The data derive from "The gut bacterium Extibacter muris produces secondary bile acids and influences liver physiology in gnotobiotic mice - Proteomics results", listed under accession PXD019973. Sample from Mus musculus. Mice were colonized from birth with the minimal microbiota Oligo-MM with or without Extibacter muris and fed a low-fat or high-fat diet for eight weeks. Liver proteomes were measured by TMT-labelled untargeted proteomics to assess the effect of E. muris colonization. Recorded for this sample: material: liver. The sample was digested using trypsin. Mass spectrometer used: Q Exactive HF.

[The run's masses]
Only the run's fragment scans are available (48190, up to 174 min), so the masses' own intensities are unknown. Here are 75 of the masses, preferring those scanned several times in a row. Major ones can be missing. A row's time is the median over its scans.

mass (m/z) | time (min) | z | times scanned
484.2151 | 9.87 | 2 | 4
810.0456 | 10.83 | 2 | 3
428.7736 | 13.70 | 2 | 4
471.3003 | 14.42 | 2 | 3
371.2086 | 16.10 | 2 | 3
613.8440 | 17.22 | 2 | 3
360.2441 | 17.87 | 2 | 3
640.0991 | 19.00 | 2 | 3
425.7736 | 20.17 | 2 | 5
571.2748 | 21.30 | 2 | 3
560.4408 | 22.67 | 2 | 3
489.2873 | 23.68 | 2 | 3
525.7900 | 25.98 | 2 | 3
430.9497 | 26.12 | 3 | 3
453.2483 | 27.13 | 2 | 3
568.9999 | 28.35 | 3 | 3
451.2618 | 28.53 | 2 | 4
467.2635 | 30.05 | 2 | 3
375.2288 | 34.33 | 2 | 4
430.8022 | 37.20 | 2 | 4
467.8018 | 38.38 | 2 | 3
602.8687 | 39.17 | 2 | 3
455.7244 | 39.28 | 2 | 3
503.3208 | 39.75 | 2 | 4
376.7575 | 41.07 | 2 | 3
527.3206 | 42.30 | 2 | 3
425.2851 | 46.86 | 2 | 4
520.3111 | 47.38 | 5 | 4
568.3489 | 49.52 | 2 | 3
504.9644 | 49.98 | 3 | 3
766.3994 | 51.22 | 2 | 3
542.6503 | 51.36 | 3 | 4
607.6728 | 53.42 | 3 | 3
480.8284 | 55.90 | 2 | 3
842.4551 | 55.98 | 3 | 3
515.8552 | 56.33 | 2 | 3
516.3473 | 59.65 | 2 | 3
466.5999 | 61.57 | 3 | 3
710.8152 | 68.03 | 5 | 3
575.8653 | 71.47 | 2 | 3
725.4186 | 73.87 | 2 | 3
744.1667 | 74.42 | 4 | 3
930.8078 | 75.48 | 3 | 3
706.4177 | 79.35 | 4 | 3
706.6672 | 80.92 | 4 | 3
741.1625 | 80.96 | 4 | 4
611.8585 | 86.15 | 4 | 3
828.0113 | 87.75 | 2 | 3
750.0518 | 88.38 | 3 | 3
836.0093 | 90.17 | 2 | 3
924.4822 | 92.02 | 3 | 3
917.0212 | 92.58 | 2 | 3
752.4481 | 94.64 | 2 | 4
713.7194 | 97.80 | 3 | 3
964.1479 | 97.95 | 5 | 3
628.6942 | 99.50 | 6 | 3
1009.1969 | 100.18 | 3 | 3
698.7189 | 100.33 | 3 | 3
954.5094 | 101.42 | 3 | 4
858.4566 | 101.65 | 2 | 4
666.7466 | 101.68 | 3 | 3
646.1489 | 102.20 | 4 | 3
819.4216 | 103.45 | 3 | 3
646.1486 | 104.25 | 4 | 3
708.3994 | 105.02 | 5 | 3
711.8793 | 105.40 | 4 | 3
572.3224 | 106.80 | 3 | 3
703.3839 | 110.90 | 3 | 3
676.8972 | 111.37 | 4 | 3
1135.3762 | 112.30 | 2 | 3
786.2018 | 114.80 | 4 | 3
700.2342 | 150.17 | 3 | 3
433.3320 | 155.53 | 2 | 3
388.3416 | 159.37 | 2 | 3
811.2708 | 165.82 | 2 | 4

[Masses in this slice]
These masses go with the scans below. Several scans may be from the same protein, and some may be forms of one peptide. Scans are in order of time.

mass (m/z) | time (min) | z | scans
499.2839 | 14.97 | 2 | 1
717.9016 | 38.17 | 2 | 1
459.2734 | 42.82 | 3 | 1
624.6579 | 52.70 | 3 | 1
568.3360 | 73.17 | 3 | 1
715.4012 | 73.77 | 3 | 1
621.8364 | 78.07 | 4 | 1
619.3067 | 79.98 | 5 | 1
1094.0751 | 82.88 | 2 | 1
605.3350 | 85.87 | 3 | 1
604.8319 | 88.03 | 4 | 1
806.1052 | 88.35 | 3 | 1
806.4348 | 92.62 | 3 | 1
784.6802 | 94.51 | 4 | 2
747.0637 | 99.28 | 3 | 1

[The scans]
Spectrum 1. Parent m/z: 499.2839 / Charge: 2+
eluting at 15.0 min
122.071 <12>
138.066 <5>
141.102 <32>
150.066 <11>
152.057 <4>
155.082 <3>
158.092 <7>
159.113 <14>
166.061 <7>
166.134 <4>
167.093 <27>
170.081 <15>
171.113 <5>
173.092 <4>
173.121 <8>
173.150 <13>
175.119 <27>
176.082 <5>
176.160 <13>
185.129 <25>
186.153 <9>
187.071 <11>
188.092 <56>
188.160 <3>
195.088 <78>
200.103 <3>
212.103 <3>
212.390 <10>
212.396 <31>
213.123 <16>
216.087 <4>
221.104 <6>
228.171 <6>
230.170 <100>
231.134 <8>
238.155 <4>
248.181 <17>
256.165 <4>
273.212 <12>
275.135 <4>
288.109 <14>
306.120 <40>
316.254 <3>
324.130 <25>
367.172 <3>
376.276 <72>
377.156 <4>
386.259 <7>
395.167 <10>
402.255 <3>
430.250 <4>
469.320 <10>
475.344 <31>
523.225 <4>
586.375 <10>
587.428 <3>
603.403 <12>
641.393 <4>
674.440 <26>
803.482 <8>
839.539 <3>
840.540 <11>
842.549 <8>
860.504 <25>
Fragment matches: y1 +K(tmt) (376.276), y2 +V (475.344), y3 +Q (603.403), y4 +A (674.440), y5 +E (803.482), y6 +G (860.504), b2 +HG (195.088), b3 +E (324.130), b4 +A (395.167), b5 +Q (523.225), y3-NH3 (586.375), b3-H2O (306.120), b4-H2O (377.156), a2 (167.093), a4 (367.172), cleaved tag (230.170)
Rank 1: HGEAQVK(tmt) [almost certain, 99%]
Source protein: Phosphoglycerate mutase 1 (Pgam1, Q9DBJ1)

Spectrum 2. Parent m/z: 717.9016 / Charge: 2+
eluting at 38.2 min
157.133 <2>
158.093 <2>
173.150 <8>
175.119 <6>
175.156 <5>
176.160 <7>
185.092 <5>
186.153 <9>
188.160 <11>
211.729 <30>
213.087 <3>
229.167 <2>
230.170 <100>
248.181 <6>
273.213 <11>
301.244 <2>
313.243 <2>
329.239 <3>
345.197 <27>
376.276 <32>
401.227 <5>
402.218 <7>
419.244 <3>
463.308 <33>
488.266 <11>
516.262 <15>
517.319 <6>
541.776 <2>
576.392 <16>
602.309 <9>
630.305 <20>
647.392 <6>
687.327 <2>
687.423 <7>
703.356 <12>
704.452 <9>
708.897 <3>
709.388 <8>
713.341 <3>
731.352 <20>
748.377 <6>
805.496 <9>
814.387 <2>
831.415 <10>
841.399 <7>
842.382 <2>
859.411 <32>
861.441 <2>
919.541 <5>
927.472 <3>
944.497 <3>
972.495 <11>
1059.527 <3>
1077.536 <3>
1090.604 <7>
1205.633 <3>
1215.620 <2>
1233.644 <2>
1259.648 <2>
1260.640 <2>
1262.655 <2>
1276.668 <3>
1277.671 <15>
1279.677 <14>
Fragment matches: y1 +K(tmt) (376.276), y2 +S (463.308), y3 +L (576.392), y4 +Q (704.452), y5 +T (805.496), y6 +N (919.541), y8 +GN (1090.604), b1 +(tmt)-D (345.197), b2 +G (402.218), b3 +N (516.262), b4 +N (630.305), b5 +T (731.352), b6 +Q (859.411), b7 +L (972.495), b8 +S (1059.527), y4-NH3 (687.423), b5-H2O (713.341), b6-H2O (841.399), b6-NH3 (842.382), a3 (488.266), a4 (602.309), a5 (703.356), a6 (831.415), a7 (944.497), parent-H2O++ (708.897), parent-NH3++ (709.388), cleaved tag (230.170)
Rank 1: (tmt)-DGNNTQLSK(tmt) [almost certain, 99%]
Source protein: Protein S100-A11 (S100a11, P50543)

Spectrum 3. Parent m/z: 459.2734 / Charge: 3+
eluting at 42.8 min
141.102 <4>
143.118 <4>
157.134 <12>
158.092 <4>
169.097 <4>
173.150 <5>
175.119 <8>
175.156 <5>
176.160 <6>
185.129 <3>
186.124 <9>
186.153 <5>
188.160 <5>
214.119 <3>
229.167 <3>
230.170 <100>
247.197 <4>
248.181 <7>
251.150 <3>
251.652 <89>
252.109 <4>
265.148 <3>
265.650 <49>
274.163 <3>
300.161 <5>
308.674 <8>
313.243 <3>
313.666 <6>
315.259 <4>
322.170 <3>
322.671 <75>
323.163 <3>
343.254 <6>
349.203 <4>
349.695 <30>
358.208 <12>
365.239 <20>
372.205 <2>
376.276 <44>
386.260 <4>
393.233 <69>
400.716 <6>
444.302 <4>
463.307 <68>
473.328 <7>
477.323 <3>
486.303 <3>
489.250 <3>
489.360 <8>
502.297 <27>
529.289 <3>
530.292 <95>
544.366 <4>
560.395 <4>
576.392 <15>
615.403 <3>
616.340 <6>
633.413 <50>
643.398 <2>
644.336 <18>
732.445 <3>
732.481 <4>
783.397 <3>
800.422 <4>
Fragment matches: y1 +K(tmt) (376.276), y2 +S (463.307), y3 +L (576.392), y4 +G (633.413), y5 +V (732.481), b1 +(tmt)-Y (393.233), b2 +H (530.292), b2++ (265.650), b3 +N (644.336), b3++ (322.671), b4++ +V (372.205), b5 +G (800.422), b5++ (400.716), y4-H2O (615.403), b3-H2O++ (313.666), b5-NH3 (783.397), a1 (365.239), a2 (502.297), a3 (616.340), int NV-CO (186.124), int NV (214.119), int HN (252.109), cleaved tag (230.170)
Rank 1: (tmt)-YHNVGLSK(tmt) [almost certain, 99%]
Source protein: Heterogeneous nuclear ribonucleoprotein D0 (Hnrnpd, Q60668)

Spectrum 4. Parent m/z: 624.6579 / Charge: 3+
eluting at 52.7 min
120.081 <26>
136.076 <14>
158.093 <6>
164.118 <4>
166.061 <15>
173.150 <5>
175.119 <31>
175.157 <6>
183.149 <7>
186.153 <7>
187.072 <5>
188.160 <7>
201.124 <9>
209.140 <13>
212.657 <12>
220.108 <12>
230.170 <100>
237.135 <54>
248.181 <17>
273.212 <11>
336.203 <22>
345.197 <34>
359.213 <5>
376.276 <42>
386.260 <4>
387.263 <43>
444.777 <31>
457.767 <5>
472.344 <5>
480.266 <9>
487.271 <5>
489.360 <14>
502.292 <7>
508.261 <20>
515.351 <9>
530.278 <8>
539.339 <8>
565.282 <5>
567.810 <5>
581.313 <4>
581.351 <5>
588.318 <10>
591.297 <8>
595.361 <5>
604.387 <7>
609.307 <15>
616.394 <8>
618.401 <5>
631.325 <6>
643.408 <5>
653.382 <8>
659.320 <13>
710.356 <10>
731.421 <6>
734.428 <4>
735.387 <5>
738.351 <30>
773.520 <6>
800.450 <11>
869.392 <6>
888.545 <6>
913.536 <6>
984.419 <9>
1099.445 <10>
Fragment matches: y1 +R (175.119), y4 +LQK(tmt) (773.520), y4++ (387.263), y5 +D (888.545), y5++ (444.777), y6++ +N(deam) (502.292), y7++ +M (567.810), b1 +(tmt)-D (345.197), b2 +Y (508.261), b3 +T (609.307), b4 +E (738.351), b5 +M (869.392), b6 +N(deam) (984.419), b7 +D (1099.445), y1-NH3 (158.093), y2-NH3 (515.351), y3-NH3 (643.408), b3-H2O (591.297), a2 (480.266), a3 (581.313), a4 (710.356), imm Y (136.076), cleaved tag (230.170)
Rank 1: (tmt)-DYTEMN(deam)DLQK(tmt)R [almost certain, 99%]
Source protein: Glutathione peroxidase 1 (Gpx1, P11352)

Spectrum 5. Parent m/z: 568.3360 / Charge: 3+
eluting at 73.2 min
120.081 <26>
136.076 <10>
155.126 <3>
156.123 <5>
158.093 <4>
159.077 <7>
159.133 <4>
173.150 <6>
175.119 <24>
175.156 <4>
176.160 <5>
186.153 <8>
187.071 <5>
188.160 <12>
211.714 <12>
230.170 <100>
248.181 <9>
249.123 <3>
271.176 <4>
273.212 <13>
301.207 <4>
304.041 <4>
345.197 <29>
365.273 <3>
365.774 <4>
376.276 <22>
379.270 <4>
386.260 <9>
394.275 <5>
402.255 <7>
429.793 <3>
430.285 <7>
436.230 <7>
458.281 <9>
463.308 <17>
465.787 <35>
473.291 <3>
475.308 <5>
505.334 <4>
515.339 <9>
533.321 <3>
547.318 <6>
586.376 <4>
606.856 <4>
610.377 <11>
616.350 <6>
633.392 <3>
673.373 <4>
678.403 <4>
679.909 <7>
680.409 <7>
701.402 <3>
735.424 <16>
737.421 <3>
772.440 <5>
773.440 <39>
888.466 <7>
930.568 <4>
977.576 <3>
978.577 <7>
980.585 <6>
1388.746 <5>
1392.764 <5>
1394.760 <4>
Fragment matches: y1 +K(tmt) (376.276), y2 +S (463.308), y3 +F (610.377), y4 +Y (773.440), y5 +D (888.466), y7++ +LK(tmt) (679.909), b1 +(tmt)-D (345.197), b2 +L (458.281), b4 +K(tmt)D (930.568), b4++ (465.787), b5++ +Y (547.318), a2 (430.285), int LK(tmt)D (586.376), imm F (120.081), imm Y (136.076), cleaved tag (230.170), y7++ 13C (680.409)
Rank 1: (tmt)-DLK(tmt)DYFSK(tmt) [almost certain, 99%]
Source protein: Heterogeneous nuclear ribonucleoprotein D0 (Hnrnpd, Q60668)

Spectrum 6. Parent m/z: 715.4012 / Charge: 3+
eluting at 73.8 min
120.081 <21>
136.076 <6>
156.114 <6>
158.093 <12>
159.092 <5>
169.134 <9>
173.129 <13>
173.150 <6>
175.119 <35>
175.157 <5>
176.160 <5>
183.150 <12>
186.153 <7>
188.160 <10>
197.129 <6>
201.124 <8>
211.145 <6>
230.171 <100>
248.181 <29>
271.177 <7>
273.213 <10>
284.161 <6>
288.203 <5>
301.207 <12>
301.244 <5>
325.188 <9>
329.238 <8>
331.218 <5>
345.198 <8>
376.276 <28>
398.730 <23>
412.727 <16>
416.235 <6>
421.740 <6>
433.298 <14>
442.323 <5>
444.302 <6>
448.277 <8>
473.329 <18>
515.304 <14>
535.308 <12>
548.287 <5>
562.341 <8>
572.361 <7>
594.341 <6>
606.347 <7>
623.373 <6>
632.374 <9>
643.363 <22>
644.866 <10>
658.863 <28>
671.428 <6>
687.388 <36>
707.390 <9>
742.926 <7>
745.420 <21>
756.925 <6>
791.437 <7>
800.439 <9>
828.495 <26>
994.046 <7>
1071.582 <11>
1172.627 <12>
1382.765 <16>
Fragment matches: y1 +R (175.119), y2 +L (288.203), y6 (632.374), y8 +PV (828.495), y11 +GGE (1071.582), y12 +T (1172.627), y13++ +L (643.363), y14 +P (1382.765), b1 +(tmt)-A (301.207), b2 +F (448.277), b3 +S (535.308), b4 +A (606.347), b10++ (594.341), b11++ +E (658.863), b12++ +P (707.390), b13++ +V (756.925), b14++ +S (800.439), y1-NH3 (158.093), y2-NH3 (271.177), b5-NH3 (745.420), b6-NH3++ (421.740), b14-H2O++ (791.437), a1 (273.213), int PVS (284.161), imm F (120.081), cleaved tag (230.171)
Rank 1: (tmt)-AFSARPLTGGEPVSLGSLR [highly likely, 90%]
Source protein: Glutathione peroxidase 1 (Gpx1, P11352)

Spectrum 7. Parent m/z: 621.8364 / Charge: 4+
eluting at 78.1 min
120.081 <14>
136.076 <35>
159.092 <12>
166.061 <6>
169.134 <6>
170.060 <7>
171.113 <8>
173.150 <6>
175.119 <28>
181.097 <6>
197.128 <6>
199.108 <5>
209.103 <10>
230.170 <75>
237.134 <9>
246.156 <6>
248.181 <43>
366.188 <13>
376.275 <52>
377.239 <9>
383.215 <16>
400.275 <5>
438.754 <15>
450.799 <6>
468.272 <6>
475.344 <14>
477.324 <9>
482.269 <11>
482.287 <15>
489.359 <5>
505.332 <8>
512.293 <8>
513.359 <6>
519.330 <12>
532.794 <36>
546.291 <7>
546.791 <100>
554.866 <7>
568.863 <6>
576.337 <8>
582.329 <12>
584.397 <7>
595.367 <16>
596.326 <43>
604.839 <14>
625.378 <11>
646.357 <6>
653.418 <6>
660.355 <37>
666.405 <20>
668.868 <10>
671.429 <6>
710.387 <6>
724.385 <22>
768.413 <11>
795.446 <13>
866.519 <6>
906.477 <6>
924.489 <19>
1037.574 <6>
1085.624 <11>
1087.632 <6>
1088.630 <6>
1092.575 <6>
Fragment matches: y1 +R (175.119), y2 +A (246.156), y3 +H (383.215), y4 +V (482.287), y5 +L (595.367), y6 +A (666.405), y7 +E (795.446), y8 +E (924.489), y9 +L (1037.574), b3++ +(tmt)-K(tmt)C(cam)E (438.754), b4++ +S (482.269), b5 +E (1092.575), b5++ (546.791), b6++ +V (596.326), b7++ +Q (660.355), b8++ +Q (724.385), y3-NH3 (366.188), y8-H2O (906.477), int HA (209.103), int VH (237.134), cleaved tag (230.170)
Rank 1: (tmt)-K(tmt)C(cam)ESEVQQLEEALVHAR [almost certain, 99%]
Source protein: Cingulin-like protein 1 (Cgnl1, Q6AW69)

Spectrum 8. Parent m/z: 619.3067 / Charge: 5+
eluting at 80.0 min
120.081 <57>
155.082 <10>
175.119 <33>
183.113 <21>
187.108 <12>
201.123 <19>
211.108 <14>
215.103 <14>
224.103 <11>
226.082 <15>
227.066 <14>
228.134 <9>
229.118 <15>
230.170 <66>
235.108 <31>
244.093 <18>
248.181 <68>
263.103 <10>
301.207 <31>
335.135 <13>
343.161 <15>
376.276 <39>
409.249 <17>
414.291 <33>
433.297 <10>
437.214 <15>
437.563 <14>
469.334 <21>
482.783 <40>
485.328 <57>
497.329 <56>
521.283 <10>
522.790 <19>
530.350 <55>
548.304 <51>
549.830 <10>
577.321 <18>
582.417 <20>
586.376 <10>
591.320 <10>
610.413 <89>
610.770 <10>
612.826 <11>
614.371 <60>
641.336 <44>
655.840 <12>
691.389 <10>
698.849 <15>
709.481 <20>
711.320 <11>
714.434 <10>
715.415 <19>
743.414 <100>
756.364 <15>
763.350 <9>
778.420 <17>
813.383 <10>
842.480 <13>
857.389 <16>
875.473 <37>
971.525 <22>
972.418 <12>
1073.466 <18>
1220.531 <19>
Fragment matches: y1 +K(tmt) (376.276), y2 +G (433.297), y3 +P (530.350), y5++ +MR (409.249), y6++ +F (482.783), y7++ +M (548.304), y8++ +E (612.826), y9++ +G (641.336), y10++ +D (698.849), y11++ +D (756.364), y12++ +N (813.383), b1 +(tmt)-A (301.207), b2 +L (414.291), b3 +A (485.328), b4 +E (614.371), b5 +E (743.414), b6 +V (842.480), b7 +E (971.525), a4 (586.376), a5 (715.415), int GP (155.082), int EV-CO (201.123), int EV-H2O (211.108), int VQ (228.134), int EV (229.118), int QD (244.093), int VQD (343.161), imm F (120.081), cleaved tag (230.170)
Rank 1: (tmt)-ALAEEVEVQDGPNDDGEMFMRPGK(tmt) [almost certain, 99%]
Source protein: Cytochrome c1, heme protein, mitochondrial (Cyc1, Q9D0M3)

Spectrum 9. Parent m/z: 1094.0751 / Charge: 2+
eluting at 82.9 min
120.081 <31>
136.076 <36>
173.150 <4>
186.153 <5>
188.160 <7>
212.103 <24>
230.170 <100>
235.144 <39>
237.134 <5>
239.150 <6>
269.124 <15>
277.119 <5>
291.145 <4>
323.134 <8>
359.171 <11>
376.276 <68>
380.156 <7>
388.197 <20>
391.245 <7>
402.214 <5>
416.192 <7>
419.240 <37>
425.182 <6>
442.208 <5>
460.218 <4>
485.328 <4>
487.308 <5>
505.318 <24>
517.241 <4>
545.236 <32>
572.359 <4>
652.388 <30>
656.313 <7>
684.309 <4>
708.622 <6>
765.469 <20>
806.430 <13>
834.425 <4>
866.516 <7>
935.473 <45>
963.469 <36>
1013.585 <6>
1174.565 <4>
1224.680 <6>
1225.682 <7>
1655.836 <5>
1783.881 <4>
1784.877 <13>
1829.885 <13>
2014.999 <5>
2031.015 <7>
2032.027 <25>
Fragment matches: y1 +K(tmt) (376.276), y2 +E (505.318), y3 +F (652.388), y4 +L (765.469), y5 +T (866.516), y6 +F (1013.585), y8 +PN (1224.680), b3 +YVR (419.240), b8 (834.425), b9 +E (963.469), b11 +PN (1174.565), y2-H2O (487.308), b3-NH3 (402.214), a2 (235.144), a3 (391.245), a8 (806.430), a9 (935.473), int PN (212.103), int PGGG (269.124), int FE (277.119), int PNF (359.171), int PGGGF (416.192), int PNFT (460.218), int PGGGFE (545.236), imm F (120.081), imm Y (136.076), cleaved tag (230.170), y8 13C (1225.682)
Rank 1: YVRPGGGFEPNFTLFEK(tmt) [almost certain, 99%]
Source protein: Glutathione peroxidase 1 (Gpx1, P11352)

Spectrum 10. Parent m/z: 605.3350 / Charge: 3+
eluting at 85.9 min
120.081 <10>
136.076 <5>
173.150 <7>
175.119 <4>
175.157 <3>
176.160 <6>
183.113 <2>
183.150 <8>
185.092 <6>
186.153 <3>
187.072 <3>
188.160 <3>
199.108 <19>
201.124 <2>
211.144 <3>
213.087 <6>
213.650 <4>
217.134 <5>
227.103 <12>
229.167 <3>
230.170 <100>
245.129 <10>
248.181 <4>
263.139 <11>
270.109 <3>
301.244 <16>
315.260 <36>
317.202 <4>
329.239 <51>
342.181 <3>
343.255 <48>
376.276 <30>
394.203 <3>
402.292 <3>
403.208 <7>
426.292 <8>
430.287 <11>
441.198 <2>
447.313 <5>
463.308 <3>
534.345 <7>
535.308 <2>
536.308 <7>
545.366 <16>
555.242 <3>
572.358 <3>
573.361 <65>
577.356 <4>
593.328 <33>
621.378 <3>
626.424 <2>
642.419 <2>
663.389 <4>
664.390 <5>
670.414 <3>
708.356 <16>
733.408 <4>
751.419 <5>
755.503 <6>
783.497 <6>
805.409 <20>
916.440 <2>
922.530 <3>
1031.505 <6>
Fragment matches: y1 +K(tmt) (376.276), y2 +C(cam) (536.308), y3 +G (593.328), y4 +D (708.356), y5 +P (805.409), y5++ (403.208), y7 +PE (1031.505), b1 +(tmt)-V (329.239), b2 +P (426.292), b3 +F (573.361), b4 +P (670.414), b5 +I (783.497), y5-H2O++ (394.203), y6-H2O (916.440), a1 (301.244), a3 (545.366), a4 (642.419), a5 (755.503), int PI-CO (183.150), int PD-CO (185.092), int PE-CO (199.108), int PI (211.144), int PD (213.087), int PF-CO (217.134), int PE (227.103), int PF (245.129), int PDG (270.109), int PFP (342.181), imm F (120.081), cleaved tag (230.170)
Rank 1: (tmt)-VPFPIPEPDGC(cam)K(tmt) [almost certain, 99%]
Source protein: NPC intracellular cholesterol transporter 2 (Npc2, Q9Z0J0)

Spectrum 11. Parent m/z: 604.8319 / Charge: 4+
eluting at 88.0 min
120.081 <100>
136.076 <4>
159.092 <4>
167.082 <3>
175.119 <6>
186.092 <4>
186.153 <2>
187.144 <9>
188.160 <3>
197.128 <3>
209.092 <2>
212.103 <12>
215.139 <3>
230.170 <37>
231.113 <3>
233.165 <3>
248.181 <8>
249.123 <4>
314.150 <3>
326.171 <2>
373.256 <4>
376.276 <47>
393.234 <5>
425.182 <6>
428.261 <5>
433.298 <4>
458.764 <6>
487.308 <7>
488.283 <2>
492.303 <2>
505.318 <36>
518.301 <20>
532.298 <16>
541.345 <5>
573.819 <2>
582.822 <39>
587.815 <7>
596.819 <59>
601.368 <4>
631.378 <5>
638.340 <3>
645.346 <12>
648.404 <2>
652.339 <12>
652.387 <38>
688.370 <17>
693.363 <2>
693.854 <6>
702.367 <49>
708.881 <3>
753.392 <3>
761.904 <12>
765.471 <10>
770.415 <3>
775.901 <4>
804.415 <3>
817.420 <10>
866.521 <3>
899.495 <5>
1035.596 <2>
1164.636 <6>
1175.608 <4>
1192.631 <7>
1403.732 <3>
Against scan 9, this peptide measures about 229.16 Da heavier. The peaks in common include scan 9's y1, y2, y3, y4 and y5. Moved by the same mass: scan 9's b3 to 648.404, b9 to 1192.631, b11 to 1403.732.
Fragment matches: y1 +K(tmt) (376.276), y2 +E (505.318), y3 +F (652.387), y4 +L (765.471), y5 +T (866.521), b1 +(tmt)-Y (393.234), b2 +V (492.303), b3 +R (648.404), b7++ (458.764), b8++ +F (532.298), b9 +E (1192.631), b9++ (596.819), b10++ +P (645.346), b11 +N (1403.732), b11++ (702.367), b12++ +F (775.901), y2-H2O (487.308), b3-NH3 (631.378), b7-NH3 (899.495), b9-NH3 (1175.608), b9-H2O++ (587.815), b11-H2O++ (693.363), b11-NH3++ (693.854), b13-H2O++ (817.420), a9 (1164.636), int TL-CO (187.144), int TL-H2O (197.128), int PN (212.103), int TL (215.139), int FT-H2O (231.113), int FT (249.123), imm F (120.081), imm Y (136.076), cleaved tag (230.170)
Rank 1: (tmt)-YVRPGGGFEPNFTLFEK(tmt) [almost certain, 99%]
Source protein: Glutathione peroxidase 1 (Gpx1, P11352)

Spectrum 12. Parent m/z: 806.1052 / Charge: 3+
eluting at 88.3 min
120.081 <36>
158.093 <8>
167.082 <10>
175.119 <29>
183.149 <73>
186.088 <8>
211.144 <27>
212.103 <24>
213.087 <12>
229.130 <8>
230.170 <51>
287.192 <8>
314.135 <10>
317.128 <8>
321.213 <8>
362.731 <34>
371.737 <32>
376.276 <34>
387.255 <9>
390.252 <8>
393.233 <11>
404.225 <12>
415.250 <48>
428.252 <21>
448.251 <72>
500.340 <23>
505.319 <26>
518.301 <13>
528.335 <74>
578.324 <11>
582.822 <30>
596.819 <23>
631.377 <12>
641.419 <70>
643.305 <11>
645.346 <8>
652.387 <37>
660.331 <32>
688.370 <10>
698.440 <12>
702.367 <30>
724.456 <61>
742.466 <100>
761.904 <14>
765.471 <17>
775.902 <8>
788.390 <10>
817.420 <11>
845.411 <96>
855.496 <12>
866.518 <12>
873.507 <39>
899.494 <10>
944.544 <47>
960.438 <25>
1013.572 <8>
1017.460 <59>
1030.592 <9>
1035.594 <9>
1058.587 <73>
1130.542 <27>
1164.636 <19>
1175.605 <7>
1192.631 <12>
Same neutral mass as scan 11, in a different charge state and at about the same time. Shared peaks include scan 11's b10++, b11++, b12++, y1, y2, y3, y4 and y5.
Fragment matches: y1 +K(tmt) (376.276), y2 +E (505.319), y3 +F (652.387), y4 +L (765.471), y5 +T (866.518), b1 +(tmt)-Y (393.233), b9 (1192.631), b9++ (596.819), b10++ +P (645.346), b11++ +N (702.367), b12++ +F (775.902), b3-NH3 (631.377), b7-NH3 (899.494), b9-NH3 (1175.605), b13-H2O++ (817.420), a9 (1164.636), imm F (120.081), cleaved tag (230.170)
Rank 1: (tmt)-YVRPGGGFEPNFTLFEK(tmt) [almost certain, 99%]
Source protein: Glutathione peroxidase 1 (Gpx1, P11352)

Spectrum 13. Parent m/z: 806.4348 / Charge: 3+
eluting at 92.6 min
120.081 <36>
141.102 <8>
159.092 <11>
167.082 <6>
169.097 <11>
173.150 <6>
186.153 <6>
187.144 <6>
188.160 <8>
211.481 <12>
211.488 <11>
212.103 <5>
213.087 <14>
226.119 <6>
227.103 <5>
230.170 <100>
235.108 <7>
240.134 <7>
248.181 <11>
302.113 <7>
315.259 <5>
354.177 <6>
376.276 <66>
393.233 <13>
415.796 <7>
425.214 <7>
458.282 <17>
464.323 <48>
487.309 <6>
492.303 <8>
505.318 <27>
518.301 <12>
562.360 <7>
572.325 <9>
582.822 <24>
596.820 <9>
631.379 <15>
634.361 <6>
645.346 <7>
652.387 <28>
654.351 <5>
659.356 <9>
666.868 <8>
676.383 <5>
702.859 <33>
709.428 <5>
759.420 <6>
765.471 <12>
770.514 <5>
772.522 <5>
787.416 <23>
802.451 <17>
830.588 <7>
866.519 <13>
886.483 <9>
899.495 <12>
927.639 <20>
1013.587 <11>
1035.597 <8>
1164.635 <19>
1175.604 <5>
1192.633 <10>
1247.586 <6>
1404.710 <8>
Against scan 11, this peptide measures about 0.98 Da heavier. Shared peaks include scan 11's b9, b9++, b10++, y1, y2, y3, y4 and y5. Shifted by that mass, divided by the ion's charge: scan 11's b11 to 1404.710, b11++ to 702.859.
Fragment matches: y1 +K(tmt) (376.276), y2 +E (505.318), y3 +F (652.387), y4 +L (765.471), y5 +T (866.519), y6 +F (1013.587), b1 +(tmt)-Y (393.233), b2 +V (492.303), b9 (1192.633), b9++ (596.820), b10++ +P (645.346), b11 +N(deam) (1404.710), b11++ (702.859), y2-H2O (487.309), b3-NH3 (631.379), b7-NH3 (899.495), b9-NH3 (1175.604), a9 (1164.635), int PGG (212.103), imm F (120.081), cleaved tag (230.170)
Rank 1: (tmt)-YVRPGGGFEPN(deam)FTLFEK(tmt) [almost certain, 99%]
Source protein: Glutathione peroxidase 1 (Gpx1, P11352)

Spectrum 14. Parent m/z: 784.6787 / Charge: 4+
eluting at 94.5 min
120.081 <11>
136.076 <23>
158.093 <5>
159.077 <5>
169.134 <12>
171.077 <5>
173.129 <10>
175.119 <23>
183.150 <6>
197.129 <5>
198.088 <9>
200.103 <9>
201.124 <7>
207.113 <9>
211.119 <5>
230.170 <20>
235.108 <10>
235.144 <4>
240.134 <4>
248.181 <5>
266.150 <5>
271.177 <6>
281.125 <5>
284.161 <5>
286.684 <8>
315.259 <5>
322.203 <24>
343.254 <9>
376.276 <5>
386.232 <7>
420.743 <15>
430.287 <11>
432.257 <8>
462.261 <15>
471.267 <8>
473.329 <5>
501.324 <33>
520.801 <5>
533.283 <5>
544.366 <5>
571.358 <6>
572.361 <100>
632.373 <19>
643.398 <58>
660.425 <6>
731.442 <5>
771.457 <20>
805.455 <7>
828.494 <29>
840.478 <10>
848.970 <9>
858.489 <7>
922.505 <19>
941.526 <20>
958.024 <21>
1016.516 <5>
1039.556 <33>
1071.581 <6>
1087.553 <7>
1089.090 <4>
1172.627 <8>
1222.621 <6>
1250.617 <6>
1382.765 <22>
Relative to scan 6, the neutral mass is about 991.50 Da heavier. The peaks in common include scan 6's y1, y6, y8, y11, y12 and y14.
Fragment matches: y1 +R (175.119), y4 +GSL (432.257), y6 +SL (632.373), y7 +V (731.442), y8 +P (828.494), y11 +GGE (1071.581), y12 +T (1172.627), y14 +PL (1382.765), y16++ +AR (805.455), y17++ +S (848.970), y18++ +F (922.505), y19++ +A (958.024), y20++ +Y (1039.556), y21++ +V (1089.090), b1 +(tmt)-L (343.254), b2 +S (430.287), b3 +A (501.324), b4 +A (572.361), b5 +A (643.398), b6 +Q (771.457), b7 +S (858.489), y1-NH3 (158.093), y2-NH3 (271.177), b7-H2O (840.478), b8-H2O (941.526), a1 (315.259), a3 (473.329), a4 (544.366), int SA (159.077), int PV-CO (169.134), int TV-CO (173.129), int PV (197.129), int AQ (200.103), int TV (201.124), int YA-CO (207.113), int YA (235.108), int PVS-H2O (266.150), int PVS (284.161), imm F (120.081), imm Y (136.076), cleaved tag (230.170)
Rank 1: (tmt)-LSAAAQSTVYAFSARPLTGGEPVSLGSLR [almost certain, 99%]
Source protein: Glutathione peroxidase 1 (Gpx1, P11352)

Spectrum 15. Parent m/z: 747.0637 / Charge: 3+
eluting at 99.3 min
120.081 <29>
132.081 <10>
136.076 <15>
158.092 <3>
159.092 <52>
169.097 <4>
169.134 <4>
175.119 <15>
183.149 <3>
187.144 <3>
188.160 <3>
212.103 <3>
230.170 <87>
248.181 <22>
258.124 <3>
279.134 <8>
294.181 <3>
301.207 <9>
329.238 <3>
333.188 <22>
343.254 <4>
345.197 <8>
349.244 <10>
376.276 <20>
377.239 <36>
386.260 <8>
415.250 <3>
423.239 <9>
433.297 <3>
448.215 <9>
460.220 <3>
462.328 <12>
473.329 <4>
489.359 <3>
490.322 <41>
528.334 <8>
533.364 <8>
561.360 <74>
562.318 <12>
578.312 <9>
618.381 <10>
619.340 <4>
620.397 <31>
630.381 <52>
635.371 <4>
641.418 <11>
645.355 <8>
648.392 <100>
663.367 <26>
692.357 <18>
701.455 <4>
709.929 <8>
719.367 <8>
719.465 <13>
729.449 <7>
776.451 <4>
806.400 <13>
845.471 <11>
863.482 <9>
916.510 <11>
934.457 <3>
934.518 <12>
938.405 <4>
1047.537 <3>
Fragment matches: y1 +R (175.119), y3 +AS (333.188), y4 +D (448.215), y7 +GTL (719.367), y8 +S (806.400), y9 +Q (934.457), y10 +L (1047.537), b1 +(tmt)-A (301.207), b3 +FN (562.318), b4 +T (663.367), b5 +I (776.451), b6 +S (863.482), b7 +A (934.518), y1-NH3 (158.092), b4-H2O (645.355), b6-H2O (845.471), b7-H2O (916.510), a4 (635.371), imm F (120.081), imm W (159.092), cleaved tag (230.170)
Rank 1: (tmt)-AFNTISAWALQSGTLDASR with an M+1 precursor [almost certain, 99%]
Source protein: Metalloreductase STEAP4 (Steap4, Q923B6)

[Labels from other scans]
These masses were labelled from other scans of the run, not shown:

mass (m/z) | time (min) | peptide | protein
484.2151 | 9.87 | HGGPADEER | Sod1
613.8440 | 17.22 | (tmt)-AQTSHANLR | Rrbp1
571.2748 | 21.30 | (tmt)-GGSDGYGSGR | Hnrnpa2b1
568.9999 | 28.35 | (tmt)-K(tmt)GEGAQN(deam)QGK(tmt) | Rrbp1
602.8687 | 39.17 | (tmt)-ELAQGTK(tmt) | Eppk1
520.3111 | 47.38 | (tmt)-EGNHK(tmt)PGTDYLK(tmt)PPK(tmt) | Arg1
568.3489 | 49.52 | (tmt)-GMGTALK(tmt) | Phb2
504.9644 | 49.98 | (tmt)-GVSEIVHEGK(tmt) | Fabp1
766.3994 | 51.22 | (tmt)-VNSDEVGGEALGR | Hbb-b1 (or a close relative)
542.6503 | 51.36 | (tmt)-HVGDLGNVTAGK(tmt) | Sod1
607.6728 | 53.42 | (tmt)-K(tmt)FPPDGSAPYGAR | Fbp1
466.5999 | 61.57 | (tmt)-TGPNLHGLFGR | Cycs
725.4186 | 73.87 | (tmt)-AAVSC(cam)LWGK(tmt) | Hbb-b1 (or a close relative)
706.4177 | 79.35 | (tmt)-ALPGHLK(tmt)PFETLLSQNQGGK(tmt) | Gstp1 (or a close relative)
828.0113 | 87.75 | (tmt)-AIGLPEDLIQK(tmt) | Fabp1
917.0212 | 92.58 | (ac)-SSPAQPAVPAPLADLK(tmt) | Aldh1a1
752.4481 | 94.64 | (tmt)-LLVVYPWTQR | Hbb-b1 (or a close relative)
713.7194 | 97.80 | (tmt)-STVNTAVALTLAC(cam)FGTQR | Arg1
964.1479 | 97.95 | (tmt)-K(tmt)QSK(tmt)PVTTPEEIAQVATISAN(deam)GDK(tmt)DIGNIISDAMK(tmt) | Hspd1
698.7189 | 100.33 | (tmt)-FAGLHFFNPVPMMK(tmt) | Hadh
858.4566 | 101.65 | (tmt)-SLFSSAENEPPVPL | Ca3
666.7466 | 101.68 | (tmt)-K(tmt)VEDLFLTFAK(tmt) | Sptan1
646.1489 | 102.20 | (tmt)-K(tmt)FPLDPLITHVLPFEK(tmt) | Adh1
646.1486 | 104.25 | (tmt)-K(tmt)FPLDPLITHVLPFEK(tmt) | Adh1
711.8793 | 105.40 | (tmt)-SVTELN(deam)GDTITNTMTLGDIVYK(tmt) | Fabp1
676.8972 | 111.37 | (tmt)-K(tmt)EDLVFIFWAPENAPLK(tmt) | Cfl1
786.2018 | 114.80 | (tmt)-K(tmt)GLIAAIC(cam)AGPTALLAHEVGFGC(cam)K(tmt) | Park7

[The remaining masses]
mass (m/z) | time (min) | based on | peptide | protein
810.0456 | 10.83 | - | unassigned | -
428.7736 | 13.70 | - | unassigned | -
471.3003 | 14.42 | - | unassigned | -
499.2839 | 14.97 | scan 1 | HGEAQVK(tmt) | Pgam1
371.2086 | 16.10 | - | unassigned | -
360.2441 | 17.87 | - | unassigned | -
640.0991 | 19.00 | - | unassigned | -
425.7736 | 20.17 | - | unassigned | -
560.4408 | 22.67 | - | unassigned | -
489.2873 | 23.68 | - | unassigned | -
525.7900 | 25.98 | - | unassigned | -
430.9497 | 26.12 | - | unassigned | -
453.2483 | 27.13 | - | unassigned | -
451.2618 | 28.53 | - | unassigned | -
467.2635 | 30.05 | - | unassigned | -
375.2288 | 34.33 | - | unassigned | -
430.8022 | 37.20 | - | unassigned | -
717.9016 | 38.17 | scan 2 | (tmt)-DGNNTQLSK(tmt) | S100a11
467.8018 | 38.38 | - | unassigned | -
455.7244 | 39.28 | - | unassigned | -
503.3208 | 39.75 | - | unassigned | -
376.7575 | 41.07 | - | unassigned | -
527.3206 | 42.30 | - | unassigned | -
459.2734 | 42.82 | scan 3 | (tmt)-YHNVGLSK(tmt) | Hnrnpd
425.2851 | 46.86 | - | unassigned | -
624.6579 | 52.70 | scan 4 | (tmt)-DYTEMN(deam)DLQK(tmt)R | Gpx1
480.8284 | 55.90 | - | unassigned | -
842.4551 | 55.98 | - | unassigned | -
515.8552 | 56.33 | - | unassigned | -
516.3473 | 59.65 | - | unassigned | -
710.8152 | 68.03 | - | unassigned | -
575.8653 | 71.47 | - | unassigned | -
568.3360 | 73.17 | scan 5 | (tmt)-DLK(tmt)DYFSK(tmt) | Hnrnpd
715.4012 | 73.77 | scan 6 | (tmt)-AFSARPLTGGEPVSLGSLR | Gpx1
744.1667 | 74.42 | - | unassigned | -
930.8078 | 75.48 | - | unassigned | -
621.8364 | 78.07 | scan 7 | (tmt)-K(tmt)C(cam)ESEVQQLEEALVHAR | Cgnl1
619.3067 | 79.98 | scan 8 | (tmt)-ALAEEVEVQDGPNDDGEMFMRPGK(tmt) | Cyc1
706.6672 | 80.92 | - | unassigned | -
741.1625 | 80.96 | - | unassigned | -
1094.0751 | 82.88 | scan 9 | YVRPGGGFEPNFTLFEK(tmt) | Gpx1
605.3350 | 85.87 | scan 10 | (tmt)-VPFPIPEPDGC(cam)K(tmt) | Npc2
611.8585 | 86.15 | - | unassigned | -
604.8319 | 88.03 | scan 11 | (tmt)-YVRPGGGFEPNFTLFEK(tmt) | Gpx1
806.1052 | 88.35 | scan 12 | (tmt)-YVRPGGGFEPNFTLFEK(tmt) | Gpx1
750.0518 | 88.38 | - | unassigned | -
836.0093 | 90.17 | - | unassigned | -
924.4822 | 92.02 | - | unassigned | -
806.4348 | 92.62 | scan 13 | (tmt)-YVRPGGGFEPN(deam)FTLFEK(tmt) | Gpx1
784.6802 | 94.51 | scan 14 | (tmt)-LSAAAQSTVYAFSARPLTGGEPVSLGSLR | Gpx1
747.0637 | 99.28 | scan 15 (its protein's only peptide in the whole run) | (tmt)-AFNTISAWALQSGTLDASR with an M+1 precursor | Steap4 (rests on one peptide)
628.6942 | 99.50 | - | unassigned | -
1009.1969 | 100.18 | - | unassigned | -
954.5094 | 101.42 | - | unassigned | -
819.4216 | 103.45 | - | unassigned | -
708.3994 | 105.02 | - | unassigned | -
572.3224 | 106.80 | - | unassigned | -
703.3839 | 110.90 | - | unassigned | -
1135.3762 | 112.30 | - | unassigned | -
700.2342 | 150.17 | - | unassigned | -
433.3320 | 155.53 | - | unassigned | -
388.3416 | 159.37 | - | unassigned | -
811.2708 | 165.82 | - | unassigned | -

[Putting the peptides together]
- Scans 3 and 5: 2 peptides of Heterogeneous nuclear ribonucleoprotein D0 (Hnrnpd, Q60668). These scans cover residues 112-119 and 244-251 of its 355 residues.
- Scans 4, 6, 9, 11, 12, 13 and 14: 4 peptides of Glutathione peroxidase 1 (Gpx1, P11352). These scans cover residues 6-34, 53-63 and 96-112 of its 201 residues.